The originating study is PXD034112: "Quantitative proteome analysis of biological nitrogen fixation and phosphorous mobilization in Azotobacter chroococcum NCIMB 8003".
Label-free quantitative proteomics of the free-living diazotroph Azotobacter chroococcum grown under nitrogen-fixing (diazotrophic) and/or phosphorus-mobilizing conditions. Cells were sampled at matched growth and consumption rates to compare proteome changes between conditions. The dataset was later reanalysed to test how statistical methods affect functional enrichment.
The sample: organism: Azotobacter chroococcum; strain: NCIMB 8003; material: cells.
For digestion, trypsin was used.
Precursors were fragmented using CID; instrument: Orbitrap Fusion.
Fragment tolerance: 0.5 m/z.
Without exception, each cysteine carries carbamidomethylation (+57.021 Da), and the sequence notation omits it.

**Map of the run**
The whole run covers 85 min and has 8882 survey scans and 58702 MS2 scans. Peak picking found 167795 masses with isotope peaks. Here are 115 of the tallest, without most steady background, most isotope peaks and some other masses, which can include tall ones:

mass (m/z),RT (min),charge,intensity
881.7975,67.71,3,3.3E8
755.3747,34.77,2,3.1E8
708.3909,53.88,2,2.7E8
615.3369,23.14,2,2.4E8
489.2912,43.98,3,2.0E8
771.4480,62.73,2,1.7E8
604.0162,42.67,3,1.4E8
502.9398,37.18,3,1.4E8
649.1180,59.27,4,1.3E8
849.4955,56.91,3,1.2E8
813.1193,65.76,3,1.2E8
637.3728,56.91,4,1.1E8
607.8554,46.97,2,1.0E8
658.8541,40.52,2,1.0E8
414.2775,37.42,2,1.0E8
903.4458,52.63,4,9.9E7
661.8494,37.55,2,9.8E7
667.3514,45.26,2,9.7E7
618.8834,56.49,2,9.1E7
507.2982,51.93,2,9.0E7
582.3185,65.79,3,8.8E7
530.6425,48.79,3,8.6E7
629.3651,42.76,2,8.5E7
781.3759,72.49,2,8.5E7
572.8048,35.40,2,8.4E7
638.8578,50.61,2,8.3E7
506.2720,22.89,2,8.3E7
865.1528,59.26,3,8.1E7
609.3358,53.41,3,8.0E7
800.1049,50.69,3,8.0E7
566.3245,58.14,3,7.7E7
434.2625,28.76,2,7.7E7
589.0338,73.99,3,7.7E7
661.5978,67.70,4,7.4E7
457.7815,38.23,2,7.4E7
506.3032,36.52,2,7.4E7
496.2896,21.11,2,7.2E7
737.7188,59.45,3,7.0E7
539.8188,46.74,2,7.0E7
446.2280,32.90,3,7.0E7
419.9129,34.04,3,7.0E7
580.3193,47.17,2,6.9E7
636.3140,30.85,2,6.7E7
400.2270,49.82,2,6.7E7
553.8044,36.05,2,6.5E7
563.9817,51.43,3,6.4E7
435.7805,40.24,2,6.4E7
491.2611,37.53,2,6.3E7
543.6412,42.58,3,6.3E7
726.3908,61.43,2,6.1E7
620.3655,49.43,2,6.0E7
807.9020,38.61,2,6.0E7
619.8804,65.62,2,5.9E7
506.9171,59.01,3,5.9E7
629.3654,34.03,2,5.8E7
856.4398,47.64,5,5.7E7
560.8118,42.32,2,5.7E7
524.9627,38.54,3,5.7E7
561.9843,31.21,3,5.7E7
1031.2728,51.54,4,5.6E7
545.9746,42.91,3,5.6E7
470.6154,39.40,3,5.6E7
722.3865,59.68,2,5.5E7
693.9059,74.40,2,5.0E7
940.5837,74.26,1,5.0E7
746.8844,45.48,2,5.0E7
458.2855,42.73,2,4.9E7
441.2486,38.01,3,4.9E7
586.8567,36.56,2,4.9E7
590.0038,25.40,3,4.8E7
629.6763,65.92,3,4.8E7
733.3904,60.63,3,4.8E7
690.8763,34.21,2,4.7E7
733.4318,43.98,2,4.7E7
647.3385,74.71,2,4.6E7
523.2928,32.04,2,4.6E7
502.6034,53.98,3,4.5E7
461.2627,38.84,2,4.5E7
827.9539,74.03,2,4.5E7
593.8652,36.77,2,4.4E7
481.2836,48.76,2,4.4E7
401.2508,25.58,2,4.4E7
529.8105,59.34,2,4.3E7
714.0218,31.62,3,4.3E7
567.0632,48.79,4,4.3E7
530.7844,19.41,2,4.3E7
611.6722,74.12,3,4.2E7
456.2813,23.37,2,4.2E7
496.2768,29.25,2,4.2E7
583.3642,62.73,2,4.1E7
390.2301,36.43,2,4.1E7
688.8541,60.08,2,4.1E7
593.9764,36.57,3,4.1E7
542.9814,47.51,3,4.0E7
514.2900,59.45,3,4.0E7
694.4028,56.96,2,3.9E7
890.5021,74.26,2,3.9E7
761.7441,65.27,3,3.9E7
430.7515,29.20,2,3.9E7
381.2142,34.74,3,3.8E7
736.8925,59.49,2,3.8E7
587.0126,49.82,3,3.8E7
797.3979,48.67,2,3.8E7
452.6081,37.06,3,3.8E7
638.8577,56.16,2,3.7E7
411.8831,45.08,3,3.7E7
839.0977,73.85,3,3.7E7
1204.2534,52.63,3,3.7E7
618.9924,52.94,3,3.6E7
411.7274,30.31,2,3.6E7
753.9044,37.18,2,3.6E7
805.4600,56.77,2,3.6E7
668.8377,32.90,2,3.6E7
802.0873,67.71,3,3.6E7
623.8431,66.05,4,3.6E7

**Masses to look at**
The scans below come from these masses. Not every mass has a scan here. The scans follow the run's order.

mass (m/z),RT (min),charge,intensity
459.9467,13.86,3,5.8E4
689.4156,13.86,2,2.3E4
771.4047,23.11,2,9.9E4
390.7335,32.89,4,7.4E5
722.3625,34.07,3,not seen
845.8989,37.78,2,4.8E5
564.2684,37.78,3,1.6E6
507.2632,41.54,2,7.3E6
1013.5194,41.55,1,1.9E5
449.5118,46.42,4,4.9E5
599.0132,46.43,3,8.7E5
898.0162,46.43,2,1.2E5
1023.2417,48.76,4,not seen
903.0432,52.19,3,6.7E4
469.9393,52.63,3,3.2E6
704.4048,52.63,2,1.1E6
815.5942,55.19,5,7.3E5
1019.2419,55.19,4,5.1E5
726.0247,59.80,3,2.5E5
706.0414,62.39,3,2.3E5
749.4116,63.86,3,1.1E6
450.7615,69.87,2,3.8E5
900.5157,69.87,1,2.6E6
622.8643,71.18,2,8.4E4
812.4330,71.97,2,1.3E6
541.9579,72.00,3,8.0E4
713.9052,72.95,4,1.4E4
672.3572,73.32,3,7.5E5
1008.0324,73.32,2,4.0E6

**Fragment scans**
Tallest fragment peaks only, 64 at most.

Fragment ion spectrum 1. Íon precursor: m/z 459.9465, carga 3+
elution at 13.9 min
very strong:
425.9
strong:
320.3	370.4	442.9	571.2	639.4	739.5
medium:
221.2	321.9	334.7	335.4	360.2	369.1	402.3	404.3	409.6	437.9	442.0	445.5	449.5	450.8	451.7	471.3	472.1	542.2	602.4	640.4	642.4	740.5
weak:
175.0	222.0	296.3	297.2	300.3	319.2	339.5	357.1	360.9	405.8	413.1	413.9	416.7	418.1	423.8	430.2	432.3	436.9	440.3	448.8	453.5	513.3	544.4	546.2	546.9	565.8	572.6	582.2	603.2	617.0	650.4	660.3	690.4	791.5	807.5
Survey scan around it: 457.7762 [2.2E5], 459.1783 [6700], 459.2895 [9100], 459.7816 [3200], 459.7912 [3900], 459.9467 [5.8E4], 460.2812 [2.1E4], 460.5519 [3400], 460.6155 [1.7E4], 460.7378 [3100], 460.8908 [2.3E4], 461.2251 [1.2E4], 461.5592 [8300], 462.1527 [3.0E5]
What each peak is: {"y1": 175.0, "y4": 471.3, "y5": 542.2, "y6": 639.4, "y6^2": 320.3, "y8": 807.5, "y8^2": 404.3, "b5": 442.9, "b6": 571.2, "b7^2": 334.7, "b8": 739.5, "b8^2": 370.4, "b13^2": 602.4, "y4 iso1": 472.1, "y6 iso1": 640.4, "b8 iso1": 740.5}
Top hit: GARSAKPAPAPAKR (almost certain)

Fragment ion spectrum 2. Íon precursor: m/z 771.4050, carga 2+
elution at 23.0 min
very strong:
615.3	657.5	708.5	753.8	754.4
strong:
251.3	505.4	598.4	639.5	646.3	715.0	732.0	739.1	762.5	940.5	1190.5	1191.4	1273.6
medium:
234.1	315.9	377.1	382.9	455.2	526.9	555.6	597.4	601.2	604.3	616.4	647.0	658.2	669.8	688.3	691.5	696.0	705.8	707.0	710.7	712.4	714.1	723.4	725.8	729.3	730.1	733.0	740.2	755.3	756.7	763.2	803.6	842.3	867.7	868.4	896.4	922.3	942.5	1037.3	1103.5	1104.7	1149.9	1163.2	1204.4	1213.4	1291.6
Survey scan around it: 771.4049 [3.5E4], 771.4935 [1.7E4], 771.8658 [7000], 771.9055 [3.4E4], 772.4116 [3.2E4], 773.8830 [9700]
What each peak is: {"y5": 505.4, "y6": 604.3, "y8": 803.6, "y9": 940.5, "y10": 1103.5, "y11": 1190.5, "y12": 1291.6, "y12^2": 646.3, "y13^2": 715.0, "b2": 251.3, "b9": 1037.3, "y12-H2O": 1273.6, "parent-H2O^2": 762.5}
Top hit: IHTSYHQAVTATGR (almost certain)

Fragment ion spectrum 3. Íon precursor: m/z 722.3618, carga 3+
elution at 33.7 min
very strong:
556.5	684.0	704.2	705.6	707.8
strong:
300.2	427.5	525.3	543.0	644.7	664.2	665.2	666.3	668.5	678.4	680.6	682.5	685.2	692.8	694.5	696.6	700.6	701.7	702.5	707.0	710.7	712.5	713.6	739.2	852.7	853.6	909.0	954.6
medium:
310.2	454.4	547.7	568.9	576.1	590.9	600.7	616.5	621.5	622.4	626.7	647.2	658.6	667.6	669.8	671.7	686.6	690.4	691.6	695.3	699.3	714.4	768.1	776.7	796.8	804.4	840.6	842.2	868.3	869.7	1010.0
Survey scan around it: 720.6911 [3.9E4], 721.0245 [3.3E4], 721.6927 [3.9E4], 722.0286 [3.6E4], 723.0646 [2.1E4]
What each peak is: none
Top hit: no peptide assigned

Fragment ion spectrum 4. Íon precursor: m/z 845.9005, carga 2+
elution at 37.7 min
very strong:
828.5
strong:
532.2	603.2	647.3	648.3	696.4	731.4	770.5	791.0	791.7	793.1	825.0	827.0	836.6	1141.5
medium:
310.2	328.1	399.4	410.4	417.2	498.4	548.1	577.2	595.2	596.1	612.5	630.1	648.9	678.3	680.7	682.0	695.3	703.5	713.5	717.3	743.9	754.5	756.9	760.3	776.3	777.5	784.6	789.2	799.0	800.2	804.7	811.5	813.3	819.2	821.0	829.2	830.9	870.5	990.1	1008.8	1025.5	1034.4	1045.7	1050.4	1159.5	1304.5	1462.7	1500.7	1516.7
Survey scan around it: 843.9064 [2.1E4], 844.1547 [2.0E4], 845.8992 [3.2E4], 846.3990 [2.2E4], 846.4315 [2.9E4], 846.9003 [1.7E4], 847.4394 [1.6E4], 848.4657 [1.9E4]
What each peak is: {"y3": 417.2, "y4": 532.2, "y5": 647.3, "y6": 760.3, "y8": 1025.5, "y12^2": 731.4, "b10": 1159.5, "b13": 1516.7, "b6-H2O": 648.3, "b7-H2O": 776.3, "b10-H2O": 1141.5, "parent-H2O^2": 836.6}
Top hit: TQGTYDQHLDDIER (almost certain)

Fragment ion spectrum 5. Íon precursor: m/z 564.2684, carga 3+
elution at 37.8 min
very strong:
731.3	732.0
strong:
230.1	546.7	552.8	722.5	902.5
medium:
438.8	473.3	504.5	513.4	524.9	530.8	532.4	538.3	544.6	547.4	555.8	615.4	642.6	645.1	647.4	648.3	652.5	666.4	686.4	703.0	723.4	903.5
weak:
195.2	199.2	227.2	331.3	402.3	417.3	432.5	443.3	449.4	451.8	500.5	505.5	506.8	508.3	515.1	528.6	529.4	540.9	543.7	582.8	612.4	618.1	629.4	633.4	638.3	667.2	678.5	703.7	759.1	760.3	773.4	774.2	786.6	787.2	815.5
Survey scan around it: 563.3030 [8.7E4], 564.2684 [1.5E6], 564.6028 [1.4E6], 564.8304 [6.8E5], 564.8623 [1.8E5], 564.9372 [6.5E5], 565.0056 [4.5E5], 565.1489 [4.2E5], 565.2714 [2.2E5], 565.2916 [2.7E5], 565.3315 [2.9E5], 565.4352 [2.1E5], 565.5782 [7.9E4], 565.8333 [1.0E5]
The same neutral mass as scan 4, in a different charge state and at about the same time. The peaks in common include that scan's y3, y4, y5, y6 and y12^2.
What each peak is: {"y3": 417.3, "y4": 532.4, "y5": 647.4, "y6": 760.3, "y8^2": 513.4, "y10^2": 652.5, "y11^2": 703.0, "y12^2": 731.3, "b2": 230.1, "b6": 666.4, "y8-H2O^2": 504.5, "y12-H2O^2": 722.5}
Top hit: TQGTYDQHLDDIER (almost certain)

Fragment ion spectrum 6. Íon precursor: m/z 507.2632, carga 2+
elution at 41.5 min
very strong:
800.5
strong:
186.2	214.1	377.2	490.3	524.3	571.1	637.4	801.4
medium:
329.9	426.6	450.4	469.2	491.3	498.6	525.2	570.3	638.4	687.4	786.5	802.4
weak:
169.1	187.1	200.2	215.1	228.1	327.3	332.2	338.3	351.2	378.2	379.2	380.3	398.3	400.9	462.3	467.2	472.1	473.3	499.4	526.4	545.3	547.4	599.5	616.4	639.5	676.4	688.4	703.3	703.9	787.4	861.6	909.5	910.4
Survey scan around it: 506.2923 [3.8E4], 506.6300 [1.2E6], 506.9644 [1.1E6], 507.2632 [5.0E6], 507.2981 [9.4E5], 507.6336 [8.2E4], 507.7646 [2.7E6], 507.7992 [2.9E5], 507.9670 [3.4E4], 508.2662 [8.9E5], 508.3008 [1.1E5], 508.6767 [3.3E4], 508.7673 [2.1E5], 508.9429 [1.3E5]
What each peak is: {"y2": 338.3, "y3": 467.2, "y4": 524.3, "y5": 637.4, "y6": 800.5, "y6^2": 400.9, "b2": 214.1, "b3": 377.2, "b4": 490.3, "b5": 547.4, "b6": 676.4, "a2": 186.2, "parent-H2O^2": 498.6, "b3 iso1": 378.2, "b4 iso1": 491.3, "y4 iso1": 525.2, "y5 iso1": 638.4, "y6 iso1": 801.4}
Top hit: NVYLGEYR (almost certain)

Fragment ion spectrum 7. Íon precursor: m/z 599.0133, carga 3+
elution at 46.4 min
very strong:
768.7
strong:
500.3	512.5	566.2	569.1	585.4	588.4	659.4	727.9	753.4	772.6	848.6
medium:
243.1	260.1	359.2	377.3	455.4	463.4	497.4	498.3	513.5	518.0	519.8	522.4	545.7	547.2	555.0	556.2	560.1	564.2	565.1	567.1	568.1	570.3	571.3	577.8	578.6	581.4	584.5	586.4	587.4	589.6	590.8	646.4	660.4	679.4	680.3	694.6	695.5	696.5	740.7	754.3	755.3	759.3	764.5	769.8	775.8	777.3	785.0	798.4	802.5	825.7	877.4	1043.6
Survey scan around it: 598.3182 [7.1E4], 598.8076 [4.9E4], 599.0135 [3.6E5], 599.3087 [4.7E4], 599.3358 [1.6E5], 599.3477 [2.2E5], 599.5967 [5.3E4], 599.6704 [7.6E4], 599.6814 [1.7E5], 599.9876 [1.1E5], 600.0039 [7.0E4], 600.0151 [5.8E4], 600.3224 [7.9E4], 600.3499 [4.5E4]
What each peak is: {"y3": 359.2, "y5": 588.4, "y6": 659.4, "y7": 772.6, "y8^2": 455.4, "y13^2": 696.5, "y15^2": 768.7, "y16^2": 848.6, "y16^3": 566.2, "b2": 260.1, "b10^2": 512.5, "b11^2": 569.1, "y5-H2O": 570.3, "b6-H2O": 556.2, "b11-H2O^2 or y16-H2O^3": 560.1, "y6 iso1": 660.4}
Top hit: VCGSGLKALHLATQAIR (almost certain)

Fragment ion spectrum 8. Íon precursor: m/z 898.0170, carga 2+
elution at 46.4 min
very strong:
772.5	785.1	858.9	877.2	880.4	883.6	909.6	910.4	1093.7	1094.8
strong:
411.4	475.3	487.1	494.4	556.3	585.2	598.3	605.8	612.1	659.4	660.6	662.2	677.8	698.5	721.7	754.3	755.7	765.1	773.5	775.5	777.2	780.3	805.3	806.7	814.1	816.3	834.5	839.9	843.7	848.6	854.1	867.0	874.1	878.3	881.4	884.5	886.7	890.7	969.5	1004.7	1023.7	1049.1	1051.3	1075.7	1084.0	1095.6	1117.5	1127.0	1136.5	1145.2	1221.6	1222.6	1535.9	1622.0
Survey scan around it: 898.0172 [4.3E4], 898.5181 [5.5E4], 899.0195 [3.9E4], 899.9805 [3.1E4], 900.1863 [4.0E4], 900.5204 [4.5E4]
Same neutral mass as scan 7, in a different charge state and at about the same time. Shared peaks include scan 7's y6, y7 and y16^2.
What each peak is: {"y6": 659.4, "y7": 772.5, "y8": 909.6, "y10": 1093.7, "y15": 1535.9, "y16^2": 848.6, "b8": 773.5, "b10": 1023.7, "y10-H2O": 1075.7, "b6-H2O": 556.3, "y6 iso1": 660.6}
Top hit: VCGSGLKALHLATQAIR (almost certain)

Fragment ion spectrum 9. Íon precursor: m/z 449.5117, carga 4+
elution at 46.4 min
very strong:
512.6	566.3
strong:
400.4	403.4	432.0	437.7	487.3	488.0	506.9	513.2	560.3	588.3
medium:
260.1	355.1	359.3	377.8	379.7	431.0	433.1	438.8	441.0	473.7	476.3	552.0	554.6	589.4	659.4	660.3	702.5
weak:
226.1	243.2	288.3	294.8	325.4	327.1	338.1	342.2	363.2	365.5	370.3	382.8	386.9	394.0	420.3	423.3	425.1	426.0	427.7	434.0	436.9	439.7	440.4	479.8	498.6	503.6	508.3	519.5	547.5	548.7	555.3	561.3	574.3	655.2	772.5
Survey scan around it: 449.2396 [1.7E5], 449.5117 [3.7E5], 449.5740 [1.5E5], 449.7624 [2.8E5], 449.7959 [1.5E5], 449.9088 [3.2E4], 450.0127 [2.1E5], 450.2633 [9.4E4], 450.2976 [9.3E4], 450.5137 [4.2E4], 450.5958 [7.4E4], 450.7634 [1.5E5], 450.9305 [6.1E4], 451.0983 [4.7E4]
The same neutral mass as scan 7, at another charge and at about the same time. Recurring here: scan 7's b2, b10^2, y3, y5, y6, y7 and y16^3.
What each peak is: {"y2": 288.3, "y3": 359.3, "y4": 487.3, "y5": 588.3, "y6": 659.4, "y7": 772.5, "y16^3": 566.3, "b2": 260.1, "b6": 574.3, "b7": 702.5, "b10^2": 512.6, "b11^3": 379.7, "b12^3": 403.4, "y6 iso1": 660.3}
Top hit: VCGSGLKALHLATQAIR (almost certain)

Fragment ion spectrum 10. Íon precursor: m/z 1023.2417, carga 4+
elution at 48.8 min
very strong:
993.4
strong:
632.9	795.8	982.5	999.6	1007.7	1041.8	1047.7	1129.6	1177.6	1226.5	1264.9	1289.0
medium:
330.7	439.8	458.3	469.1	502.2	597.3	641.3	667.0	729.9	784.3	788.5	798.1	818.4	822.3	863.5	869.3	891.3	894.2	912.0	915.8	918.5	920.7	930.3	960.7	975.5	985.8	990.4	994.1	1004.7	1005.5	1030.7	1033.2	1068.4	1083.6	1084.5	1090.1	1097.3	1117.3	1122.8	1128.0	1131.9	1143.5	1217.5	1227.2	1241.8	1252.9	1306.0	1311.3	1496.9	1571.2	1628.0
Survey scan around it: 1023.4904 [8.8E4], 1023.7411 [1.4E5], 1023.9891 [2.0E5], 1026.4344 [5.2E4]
What each peak is: {"y5^2": 330.7, "y6": 788.5, "y9^2": 597.3, "y10^2": 632.9, "y20^2": 1131.9, "y25^3": 918.5, "y27^3": 993.4, "y28^3": 1047.7, "y31^3": 1177.6, "y32^3": 1226.5, "b7": 822.3, "b18^2": 1007.7, "y10 or y33^3": 1264.9, "b24^2 or b35^3": 1306.0}
Top hit: NLADFM(+15.99)NQYPQTSTTVEGHTDSVGTDAYNQKLSERR (almost certain)

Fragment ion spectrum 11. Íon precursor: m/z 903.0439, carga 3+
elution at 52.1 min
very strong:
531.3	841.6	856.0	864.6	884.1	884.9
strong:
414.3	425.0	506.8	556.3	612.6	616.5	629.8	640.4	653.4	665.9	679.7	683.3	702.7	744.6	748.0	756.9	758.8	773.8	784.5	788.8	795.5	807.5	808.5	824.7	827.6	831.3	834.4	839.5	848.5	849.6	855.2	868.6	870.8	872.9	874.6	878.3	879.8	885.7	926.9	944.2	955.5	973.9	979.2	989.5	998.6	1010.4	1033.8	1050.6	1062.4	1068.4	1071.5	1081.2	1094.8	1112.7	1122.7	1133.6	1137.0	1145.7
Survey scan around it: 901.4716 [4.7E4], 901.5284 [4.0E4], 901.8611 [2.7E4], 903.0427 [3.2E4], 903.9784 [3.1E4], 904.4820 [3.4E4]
What each peak is: {"y5": 531.3, "y8": 848.5, "y9": 979.2, "y11^2": 640.4, "y14^2": 748.0, "b16^2": 864.6, "b21^2": 1137.0, "y8-NH3": 831.3}
Top hit: YGNDGYGENQNTGGNWMTSEPGSDR at M+1 (highly likely)

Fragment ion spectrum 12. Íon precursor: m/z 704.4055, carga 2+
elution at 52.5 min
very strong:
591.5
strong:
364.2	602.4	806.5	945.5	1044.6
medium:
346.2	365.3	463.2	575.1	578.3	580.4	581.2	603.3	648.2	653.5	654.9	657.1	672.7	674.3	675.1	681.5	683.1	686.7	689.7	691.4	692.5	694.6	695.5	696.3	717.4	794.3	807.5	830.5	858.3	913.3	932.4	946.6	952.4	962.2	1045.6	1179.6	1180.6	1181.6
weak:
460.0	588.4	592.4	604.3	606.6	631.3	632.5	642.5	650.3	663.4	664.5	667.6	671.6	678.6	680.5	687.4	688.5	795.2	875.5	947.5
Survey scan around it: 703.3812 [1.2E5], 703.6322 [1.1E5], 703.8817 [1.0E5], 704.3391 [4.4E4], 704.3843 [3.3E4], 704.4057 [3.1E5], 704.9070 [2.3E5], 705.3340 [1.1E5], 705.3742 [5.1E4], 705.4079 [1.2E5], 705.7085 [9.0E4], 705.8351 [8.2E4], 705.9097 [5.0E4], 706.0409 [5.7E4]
What each peak is: {"y6": 602.4, "y7": 717.4, "y8": 830.5, "y9": 945.5, "y10": 1044.6, "y11": 1181.6, "y11^2": 591.5, "b3": 364.2, "b4": 463.2, "b5": 578.3, "b6": 691.4, "b7": 806.5, "a6": 663.4, "a8": 875.5, "parent-H2O^2": 695.5, "b3 iso1": 365.3, "y6 iso1": 603.3, "b7 iso1": 807.5, "y9 iso1": 946.6, "y10 iso1": 1045.6}
Top hit: IIHVDIDPASISK (almost certain)

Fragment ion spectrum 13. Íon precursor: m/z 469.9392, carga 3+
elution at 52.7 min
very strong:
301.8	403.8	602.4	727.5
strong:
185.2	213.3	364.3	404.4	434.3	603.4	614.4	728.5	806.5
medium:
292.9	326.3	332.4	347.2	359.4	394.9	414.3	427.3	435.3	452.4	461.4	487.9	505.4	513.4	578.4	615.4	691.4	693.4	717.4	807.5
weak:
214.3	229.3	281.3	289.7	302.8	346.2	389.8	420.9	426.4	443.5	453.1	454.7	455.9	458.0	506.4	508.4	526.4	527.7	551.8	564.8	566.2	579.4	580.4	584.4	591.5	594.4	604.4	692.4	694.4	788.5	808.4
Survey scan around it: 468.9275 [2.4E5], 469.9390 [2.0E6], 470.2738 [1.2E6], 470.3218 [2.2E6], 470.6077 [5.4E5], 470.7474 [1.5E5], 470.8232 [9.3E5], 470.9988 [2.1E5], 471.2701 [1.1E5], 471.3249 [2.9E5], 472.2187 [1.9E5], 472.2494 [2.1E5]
Same neutral mass as scan 12, in a different charge state and at about the same time. Recurring here: that scan's b3, b5, b6, b7, y6, y7 and y11^2.
What each peak is: {"y4": 434.3, "y5": 505.4, "y6": 602.4, "y6^2": 301.8, "y7": 717.4, "y7^2": 359.4, "y11^2": 591.5, "b3": 364.3, "b5": 578.4, "b5^2": 289.7, "b6": 691.4, "b7": 806.5, "b7^2": 403.8, "b8^2": 452.4, "b9^2": 487.9, "y6-H2O": 584.4, "b7-H2O": 788.5, "y4 iso1": 435.3, "y5 iso1": 506.4, "b5 iso1": 579.4, "y6 iso1": 603.4, "b6 iso1": 692.4, "b7 iso1": 807.5}
Top hit: IIHVDIDPASISK (almost certain)

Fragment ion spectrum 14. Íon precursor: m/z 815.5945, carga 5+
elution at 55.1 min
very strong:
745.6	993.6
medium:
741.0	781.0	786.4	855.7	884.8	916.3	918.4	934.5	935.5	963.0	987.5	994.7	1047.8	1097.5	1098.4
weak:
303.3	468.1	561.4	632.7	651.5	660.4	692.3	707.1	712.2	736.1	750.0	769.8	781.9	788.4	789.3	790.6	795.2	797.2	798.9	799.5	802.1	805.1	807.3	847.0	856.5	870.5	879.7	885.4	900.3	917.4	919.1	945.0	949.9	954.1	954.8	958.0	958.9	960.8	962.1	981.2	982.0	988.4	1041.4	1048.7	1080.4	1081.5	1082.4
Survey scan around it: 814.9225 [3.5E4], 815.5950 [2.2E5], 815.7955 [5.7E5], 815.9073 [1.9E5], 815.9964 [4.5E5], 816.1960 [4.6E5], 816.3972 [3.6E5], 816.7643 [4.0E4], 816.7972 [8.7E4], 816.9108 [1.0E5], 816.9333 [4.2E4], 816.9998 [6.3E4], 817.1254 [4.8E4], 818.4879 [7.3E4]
Against scan 10, the neutral mass is about 16.00 Da lighter. The peaks in common include scan 10's y25^3, y27^3 and y28^3.
What each peak is: {"y5": 660.4, "y12^2": 741.0, "y25^3": 918.4, "y27^3": 993.6, "y28^3": 1047.8, "b5": 561.4, "b6": 692.3, "b8": 934.5, "b9": 1097.5, "y27-H2O^3 or y27-NH3^3": 987.5, "b9 iso1": 1098.4}
Top hit: NLADFMNQYPQTSTTVEGHTDSVGTDAYNQKLSERR (highly likely)

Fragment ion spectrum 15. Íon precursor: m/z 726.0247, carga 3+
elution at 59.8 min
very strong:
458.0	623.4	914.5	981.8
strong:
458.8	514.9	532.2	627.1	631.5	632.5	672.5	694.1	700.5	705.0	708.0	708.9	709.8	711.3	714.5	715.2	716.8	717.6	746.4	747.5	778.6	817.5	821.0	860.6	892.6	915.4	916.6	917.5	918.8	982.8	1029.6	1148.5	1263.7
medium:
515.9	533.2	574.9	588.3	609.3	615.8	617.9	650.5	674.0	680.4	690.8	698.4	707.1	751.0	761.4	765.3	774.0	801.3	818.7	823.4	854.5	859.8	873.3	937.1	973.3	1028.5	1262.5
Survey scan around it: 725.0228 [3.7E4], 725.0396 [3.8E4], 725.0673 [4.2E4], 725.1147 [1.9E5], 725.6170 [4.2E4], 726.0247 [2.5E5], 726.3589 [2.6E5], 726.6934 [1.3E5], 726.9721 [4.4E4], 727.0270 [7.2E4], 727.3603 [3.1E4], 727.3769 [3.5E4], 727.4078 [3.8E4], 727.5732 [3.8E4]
What each peak is: {"y4": 532.2, "y6": 746.4, "y7": 817.5, "y8": 914.5, "y9": 1028.5, "y9^2": 514.9, "y10^2": 588.3, "y17^2": 981.8, "b7": 700.5, "b10": 1148.5, "b10^2": 574.9, "b11": 1262.5, "b12^2": 680.4, "b17^2": 937.1, "y8^2 or b4": 458.0, "y5 or b11^2": 631.5, "y6 iso1": 747.5, "y8 iso1": 915.4}
Top hit: TLENGGKDWFNPADVEVER (almost certain)

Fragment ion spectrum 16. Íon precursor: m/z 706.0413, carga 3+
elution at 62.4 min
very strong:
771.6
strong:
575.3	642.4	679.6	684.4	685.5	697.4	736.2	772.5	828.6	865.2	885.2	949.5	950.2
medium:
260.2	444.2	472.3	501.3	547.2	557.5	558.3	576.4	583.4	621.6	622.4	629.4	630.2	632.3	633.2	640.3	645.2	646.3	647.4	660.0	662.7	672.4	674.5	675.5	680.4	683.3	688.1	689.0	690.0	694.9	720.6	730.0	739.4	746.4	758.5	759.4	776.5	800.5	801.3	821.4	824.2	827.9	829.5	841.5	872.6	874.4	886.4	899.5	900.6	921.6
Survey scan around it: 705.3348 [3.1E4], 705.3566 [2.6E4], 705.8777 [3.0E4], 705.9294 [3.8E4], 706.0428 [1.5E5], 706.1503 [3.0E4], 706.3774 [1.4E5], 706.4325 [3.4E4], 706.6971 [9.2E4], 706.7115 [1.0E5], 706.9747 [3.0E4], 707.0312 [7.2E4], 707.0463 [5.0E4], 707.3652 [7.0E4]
What each peak is: {"y4": 444.2, "y5": 557.5, "y6": 720.6, "y7": 821.4, "y13^2": 679.6, "y14^2": 736.2, "y15^2": 771.6, "y17^2": 885.2, "y18^2": 949.5, "b5": 575.3, "b6": 646.3, "b7": 759.4, "b8": 874.4, "b17^2": 872.6, "b5-NH3": 558.3, "b6-NH3": 629.4, "y16^2 or b16-H2O^2": 827.9, "b5 iso1": 576.4}
Top hit: AFENIAIDGGGHLTYLAPTR (almost certain)

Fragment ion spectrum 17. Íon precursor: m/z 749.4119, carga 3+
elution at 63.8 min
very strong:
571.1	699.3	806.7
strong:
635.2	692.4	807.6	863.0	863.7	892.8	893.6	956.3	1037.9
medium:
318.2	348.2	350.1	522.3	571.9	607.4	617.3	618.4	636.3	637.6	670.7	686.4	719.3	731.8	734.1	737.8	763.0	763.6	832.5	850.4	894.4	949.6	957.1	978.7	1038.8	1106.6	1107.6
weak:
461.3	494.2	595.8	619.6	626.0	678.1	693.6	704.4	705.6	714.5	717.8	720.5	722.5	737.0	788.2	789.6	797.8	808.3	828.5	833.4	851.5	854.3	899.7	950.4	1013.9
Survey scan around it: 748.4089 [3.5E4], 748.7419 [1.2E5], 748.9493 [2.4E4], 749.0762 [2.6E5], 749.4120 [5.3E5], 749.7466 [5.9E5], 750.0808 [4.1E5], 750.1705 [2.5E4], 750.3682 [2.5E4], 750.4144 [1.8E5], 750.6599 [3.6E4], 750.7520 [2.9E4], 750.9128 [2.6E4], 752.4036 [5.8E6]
What each peak is: {"y10^2": 571.1, "y12^2": 670.7, "y13^2": 699.3, "y14^2": 763.0, "y15^2": 806.7, "y16^2": 863.0, "y18^2": 1037.9, "y18^3": 692.4, "b5": 635.2, "b7": 850.4, "b10": 1106.6, "b5-H2O": 617.3, "b4 or y9^2": 522.3, "y8 or y17^2": 956.3, "b5 iso1": 636.3, "b7 iso1": 851.5, "b10 iso1": 1107.6}
Top hit: ATYWLSQGAQPSERVAQLLK (almost certain)

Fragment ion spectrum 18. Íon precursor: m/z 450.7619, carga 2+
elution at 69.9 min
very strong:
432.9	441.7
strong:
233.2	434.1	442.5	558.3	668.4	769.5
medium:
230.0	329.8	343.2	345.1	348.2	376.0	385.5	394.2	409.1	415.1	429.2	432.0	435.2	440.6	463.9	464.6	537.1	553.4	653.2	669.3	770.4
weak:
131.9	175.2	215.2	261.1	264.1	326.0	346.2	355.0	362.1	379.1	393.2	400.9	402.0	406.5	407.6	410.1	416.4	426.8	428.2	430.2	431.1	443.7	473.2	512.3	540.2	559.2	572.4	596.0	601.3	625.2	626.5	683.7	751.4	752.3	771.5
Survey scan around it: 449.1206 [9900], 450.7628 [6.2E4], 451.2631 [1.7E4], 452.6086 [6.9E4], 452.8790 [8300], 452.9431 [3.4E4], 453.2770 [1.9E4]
What each peak is: {"y2": 233.2, "y3": 348.2, "y5": 558.3, "b3": 343.2, "b5": 553.4, "b6": 668.4, "b7": 769.5, "y2-H2O": 215.2, "b7-H2O": 751.4, "parent-H2O^2": 441.7, "y5 iso1": 559.2, "b6 iso1": 669.3, "b7 iso1": 770.4}
Top hit: TQLPLDTL (almost certain)

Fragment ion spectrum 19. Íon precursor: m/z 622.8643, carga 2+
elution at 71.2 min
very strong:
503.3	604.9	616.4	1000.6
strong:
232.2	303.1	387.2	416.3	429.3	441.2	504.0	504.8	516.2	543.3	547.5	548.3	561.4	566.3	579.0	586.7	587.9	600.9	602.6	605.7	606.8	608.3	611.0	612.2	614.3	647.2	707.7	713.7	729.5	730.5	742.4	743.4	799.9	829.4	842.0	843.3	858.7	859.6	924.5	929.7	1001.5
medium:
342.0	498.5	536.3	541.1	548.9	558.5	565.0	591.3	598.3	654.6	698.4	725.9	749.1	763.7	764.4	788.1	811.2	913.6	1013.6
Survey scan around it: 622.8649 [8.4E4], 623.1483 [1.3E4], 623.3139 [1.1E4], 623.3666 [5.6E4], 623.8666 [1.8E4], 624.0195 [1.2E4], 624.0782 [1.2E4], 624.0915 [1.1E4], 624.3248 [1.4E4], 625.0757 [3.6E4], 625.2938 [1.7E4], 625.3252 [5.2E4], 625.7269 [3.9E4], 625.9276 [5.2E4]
What each peak is: {"y2": 232.2, "y3": 303.1, "y4": 416.3, "y5": 503.3, "y6": 616.4, "y7": 729.5, "y10": 1000.6, "b4": 387.2, "b5": 516.2, "b7": 742.4, "b8": 829.4, "b10": 1013.6, "y6-H2O": 598.3, "b9-H2O": 924.5, "parent-H2O^2": 614.3, "b7 iso1": 743.4, "y10 iso1": 1001.5}
Top hit: MLAAELISIAGR (almost certain)

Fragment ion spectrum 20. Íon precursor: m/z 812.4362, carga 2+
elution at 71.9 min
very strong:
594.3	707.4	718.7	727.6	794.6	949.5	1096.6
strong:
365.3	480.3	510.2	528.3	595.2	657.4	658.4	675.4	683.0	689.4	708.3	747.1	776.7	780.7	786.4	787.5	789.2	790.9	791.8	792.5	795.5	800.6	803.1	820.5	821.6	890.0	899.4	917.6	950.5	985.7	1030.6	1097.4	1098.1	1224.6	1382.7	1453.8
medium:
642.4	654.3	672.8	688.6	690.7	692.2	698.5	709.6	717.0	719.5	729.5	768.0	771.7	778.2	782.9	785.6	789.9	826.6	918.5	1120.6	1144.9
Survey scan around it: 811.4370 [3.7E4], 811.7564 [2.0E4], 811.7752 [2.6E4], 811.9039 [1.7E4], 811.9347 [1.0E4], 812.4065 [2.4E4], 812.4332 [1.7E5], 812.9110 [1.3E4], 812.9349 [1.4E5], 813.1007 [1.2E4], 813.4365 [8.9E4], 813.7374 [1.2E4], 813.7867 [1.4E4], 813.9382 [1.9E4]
What each peak is: {"y3": 365.3, "y4": 480.3, "y5": 594.3, "y6": 707.4, "y7": 820.5, "y8": 949.5, "y9": 1096.6, "y10": 1224.6, "y12": 1382.7, "y12^2": 692.2, "y13": 1453.8, "y13^2": 727.6, "b6": 528.3, "b7": 675.4, "b9": 917.6, "b10": 1030.6, "b6-H2O": 510.2, "b7-H2O": 657.4, "b8-H2O": 786.4, "b9-H2O": 899.4, "parent-H2O^2": 803.1, "y5 iso1": 595.2, "y6 iso1": 708.3, "b8-H2O iso1": 787.5, "b9 iso1": 918.5, "y8 iso1": 950.5, "y9 iso1": 1097.4}
Top hit: AVAGTQFEILNDAFK (almost certain)

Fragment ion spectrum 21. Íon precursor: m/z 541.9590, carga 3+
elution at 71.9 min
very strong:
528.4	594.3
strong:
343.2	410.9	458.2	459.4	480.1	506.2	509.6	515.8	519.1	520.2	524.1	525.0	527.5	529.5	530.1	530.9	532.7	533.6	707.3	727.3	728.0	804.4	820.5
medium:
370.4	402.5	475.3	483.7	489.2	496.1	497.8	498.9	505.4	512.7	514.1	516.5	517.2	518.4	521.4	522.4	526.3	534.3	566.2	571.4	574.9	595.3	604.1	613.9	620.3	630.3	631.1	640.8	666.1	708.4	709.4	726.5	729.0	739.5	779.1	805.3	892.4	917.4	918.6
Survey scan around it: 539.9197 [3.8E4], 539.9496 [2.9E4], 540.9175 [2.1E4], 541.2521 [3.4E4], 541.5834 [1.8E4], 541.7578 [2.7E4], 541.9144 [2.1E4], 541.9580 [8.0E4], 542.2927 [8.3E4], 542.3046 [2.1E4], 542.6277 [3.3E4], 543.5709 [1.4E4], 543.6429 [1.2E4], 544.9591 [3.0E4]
The same neutral mass as scan 20, in a different charge state and at about the same time. Recurring here: that scan's b6, b9, y4, y5, y6, y7 and y13^2.
What each peak is: {"y4": 480.1, "y5": 594.3, "y6": 707.3, "y7": 820.5, "y7^2": 410.9, "y8^2": 475.3, "y13^2": 727.3, "b6": 528.4, "b8": 804.4, "b9": 917.4, "b9^2": 459.4, "b10^2": 515.8, "b12^2": 630.3, "b13^2": 666.1, "b14^2": 739.5, "b6 iso1": 529.5, "y5 iso1": 595.3, "y6 iso1": 708.4, "b8 iso1": 805.3, "b9 iso1": 918.6}
Top hit: AVAGTQFEILNDAFK (almost certain)

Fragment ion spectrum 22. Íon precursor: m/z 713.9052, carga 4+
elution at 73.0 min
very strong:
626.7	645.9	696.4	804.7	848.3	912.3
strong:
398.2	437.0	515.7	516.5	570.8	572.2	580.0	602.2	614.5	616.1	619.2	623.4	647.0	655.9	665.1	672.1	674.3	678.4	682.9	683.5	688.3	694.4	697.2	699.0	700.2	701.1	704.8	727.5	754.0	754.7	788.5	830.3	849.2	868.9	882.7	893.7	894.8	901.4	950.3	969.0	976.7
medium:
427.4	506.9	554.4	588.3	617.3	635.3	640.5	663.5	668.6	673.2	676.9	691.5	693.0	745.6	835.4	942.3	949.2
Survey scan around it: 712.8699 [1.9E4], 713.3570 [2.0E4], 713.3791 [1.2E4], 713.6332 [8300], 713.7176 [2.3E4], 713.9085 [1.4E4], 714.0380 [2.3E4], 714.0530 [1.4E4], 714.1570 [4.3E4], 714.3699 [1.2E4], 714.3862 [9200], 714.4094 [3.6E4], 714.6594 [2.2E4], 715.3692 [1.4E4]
What each peak is: {"y13^2": 682.9, "y15^2": 754.0, "y16^2": 804.7, "y17^2": 848.3, "y18^2": 912.3, "y19^2": 976.7, "b7": 788.5, "b8": 901.4, "b10^2": 580.0, "b11^2": 623.4}
Top hit: FRQLAGDLEQSTAALVAATAVRPLEPK (highly likely)

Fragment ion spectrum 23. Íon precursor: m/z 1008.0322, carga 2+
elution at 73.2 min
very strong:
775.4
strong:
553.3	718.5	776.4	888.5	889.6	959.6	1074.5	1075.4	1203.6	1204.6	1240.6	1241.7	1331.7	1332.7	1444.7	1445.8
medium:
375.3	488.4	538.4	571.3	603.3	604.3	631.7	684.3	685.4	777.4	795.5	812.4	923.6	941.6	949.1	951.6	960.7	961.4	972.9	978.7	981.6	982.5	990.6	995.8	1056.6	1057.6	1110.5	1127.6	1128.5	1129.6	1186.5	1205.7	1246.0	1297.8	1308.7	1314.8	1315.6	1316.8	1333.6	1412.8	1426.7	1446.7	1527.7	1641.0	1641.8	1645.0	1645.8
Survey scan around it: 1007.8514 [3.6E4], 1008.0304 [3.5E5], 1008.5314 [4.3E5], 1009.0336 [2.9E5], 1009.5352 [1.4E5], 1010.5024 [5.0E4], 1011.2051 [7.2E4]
What each peak is: {"y3": 375.3, "y4": 488.4, "y5": 603.3, "y6": 718.5, "y7": 775.4, "y8": 888.5, "y9": 959.6, "y10": 1074.5, "y11": 1203.6, "y12": 1331.7, "y13": 1444.7, "y15": 1645.0, "y17^2": 951.6, "b5": 571.3, "b6": 684.3, "b7": 812.4, "b8": 941.6, "b10": 1127.6, "b11": 1240.6, "b12": 1297.8, "b13": 1412.8, "b14": 1527.7, "y13-H2O": 1426.7, "b5-H2O": 553.3, "b7-NH3": 795.5, "b8-H2O": 923.6, "b10-NH3": 1110.5, "y7 iso1": 776.4, "y8 iso1": 889.6, "y9 iso1": 960.7, "y10 iso1": 1075.4, "y11 iso1": 1204.6, "b11 iso1": 1241.7}
Top hit: LEQSLLQEDALGDDLSLR (almost certain)

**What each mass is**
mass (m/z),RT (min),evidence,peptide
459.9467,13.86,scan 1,GARSAKPAPAPAKR
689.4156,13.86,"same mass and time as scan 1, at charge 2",GARSAKPAPAPAKR
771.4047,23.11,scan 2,IHTSYHQAVTATGR
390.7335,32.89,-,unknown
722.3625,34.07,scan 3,unknown
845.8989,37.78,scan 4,TQGTYDQHLDDIER
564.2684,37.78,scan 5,TQGTYDQHLDDIER
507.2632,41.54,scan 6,NVYLGEYR
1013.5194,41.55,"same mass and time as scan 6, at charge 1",NVYLGEYR
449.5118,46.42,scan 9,VCGSGLKALHLATQAIR
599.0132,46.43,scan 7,VCGSGLKALHLATQAIR
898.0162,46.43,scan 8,VCGSGLKALHLATQAIR
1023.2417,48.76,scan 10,NLADFM(+15.99)NQYPQTSTTVEGHTDSVGTDAYNQKLSERR
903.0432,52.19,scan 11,YGNDGYGENQNTGGNWMTSEPGSDR at M+1
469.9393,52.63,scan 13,IIHVDIDPASISK
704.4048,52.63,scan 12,IIHVDIDPASISK
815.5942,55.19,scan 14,NLADFMNQYPQTSTTVEGHTDSVGTDAYNQKLSERR
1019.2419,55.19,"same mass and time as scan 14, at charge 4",NLADFMNQYPQTSTTVEGHTDSVGTDAYNQKLSERR
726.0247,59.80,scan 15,TLENGGKDWFNPADVEVER
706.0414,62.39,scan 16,AFENIAIDGGGHLTYLAPTR
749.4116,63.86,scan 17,ATYWLSQGAQPSERVAQLLK
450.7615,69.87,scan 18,TQLPLDTL
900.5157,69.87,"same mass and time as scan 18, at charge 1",TQLPLDTL
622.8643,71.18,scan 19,MLAAELISIAGR
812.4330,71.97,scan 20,AVAGTQFEILNDAFK
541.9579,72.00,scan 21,AVAGTQFEILNDAFK
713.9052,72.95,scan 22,FRQLAGDLEQSTAALVAATAVRPLEPK
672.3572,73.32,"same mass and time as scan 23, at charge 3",LEQSLLQEDALGDDLSLR
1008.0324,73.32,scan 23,LEQSLLQEDALGDDLSLR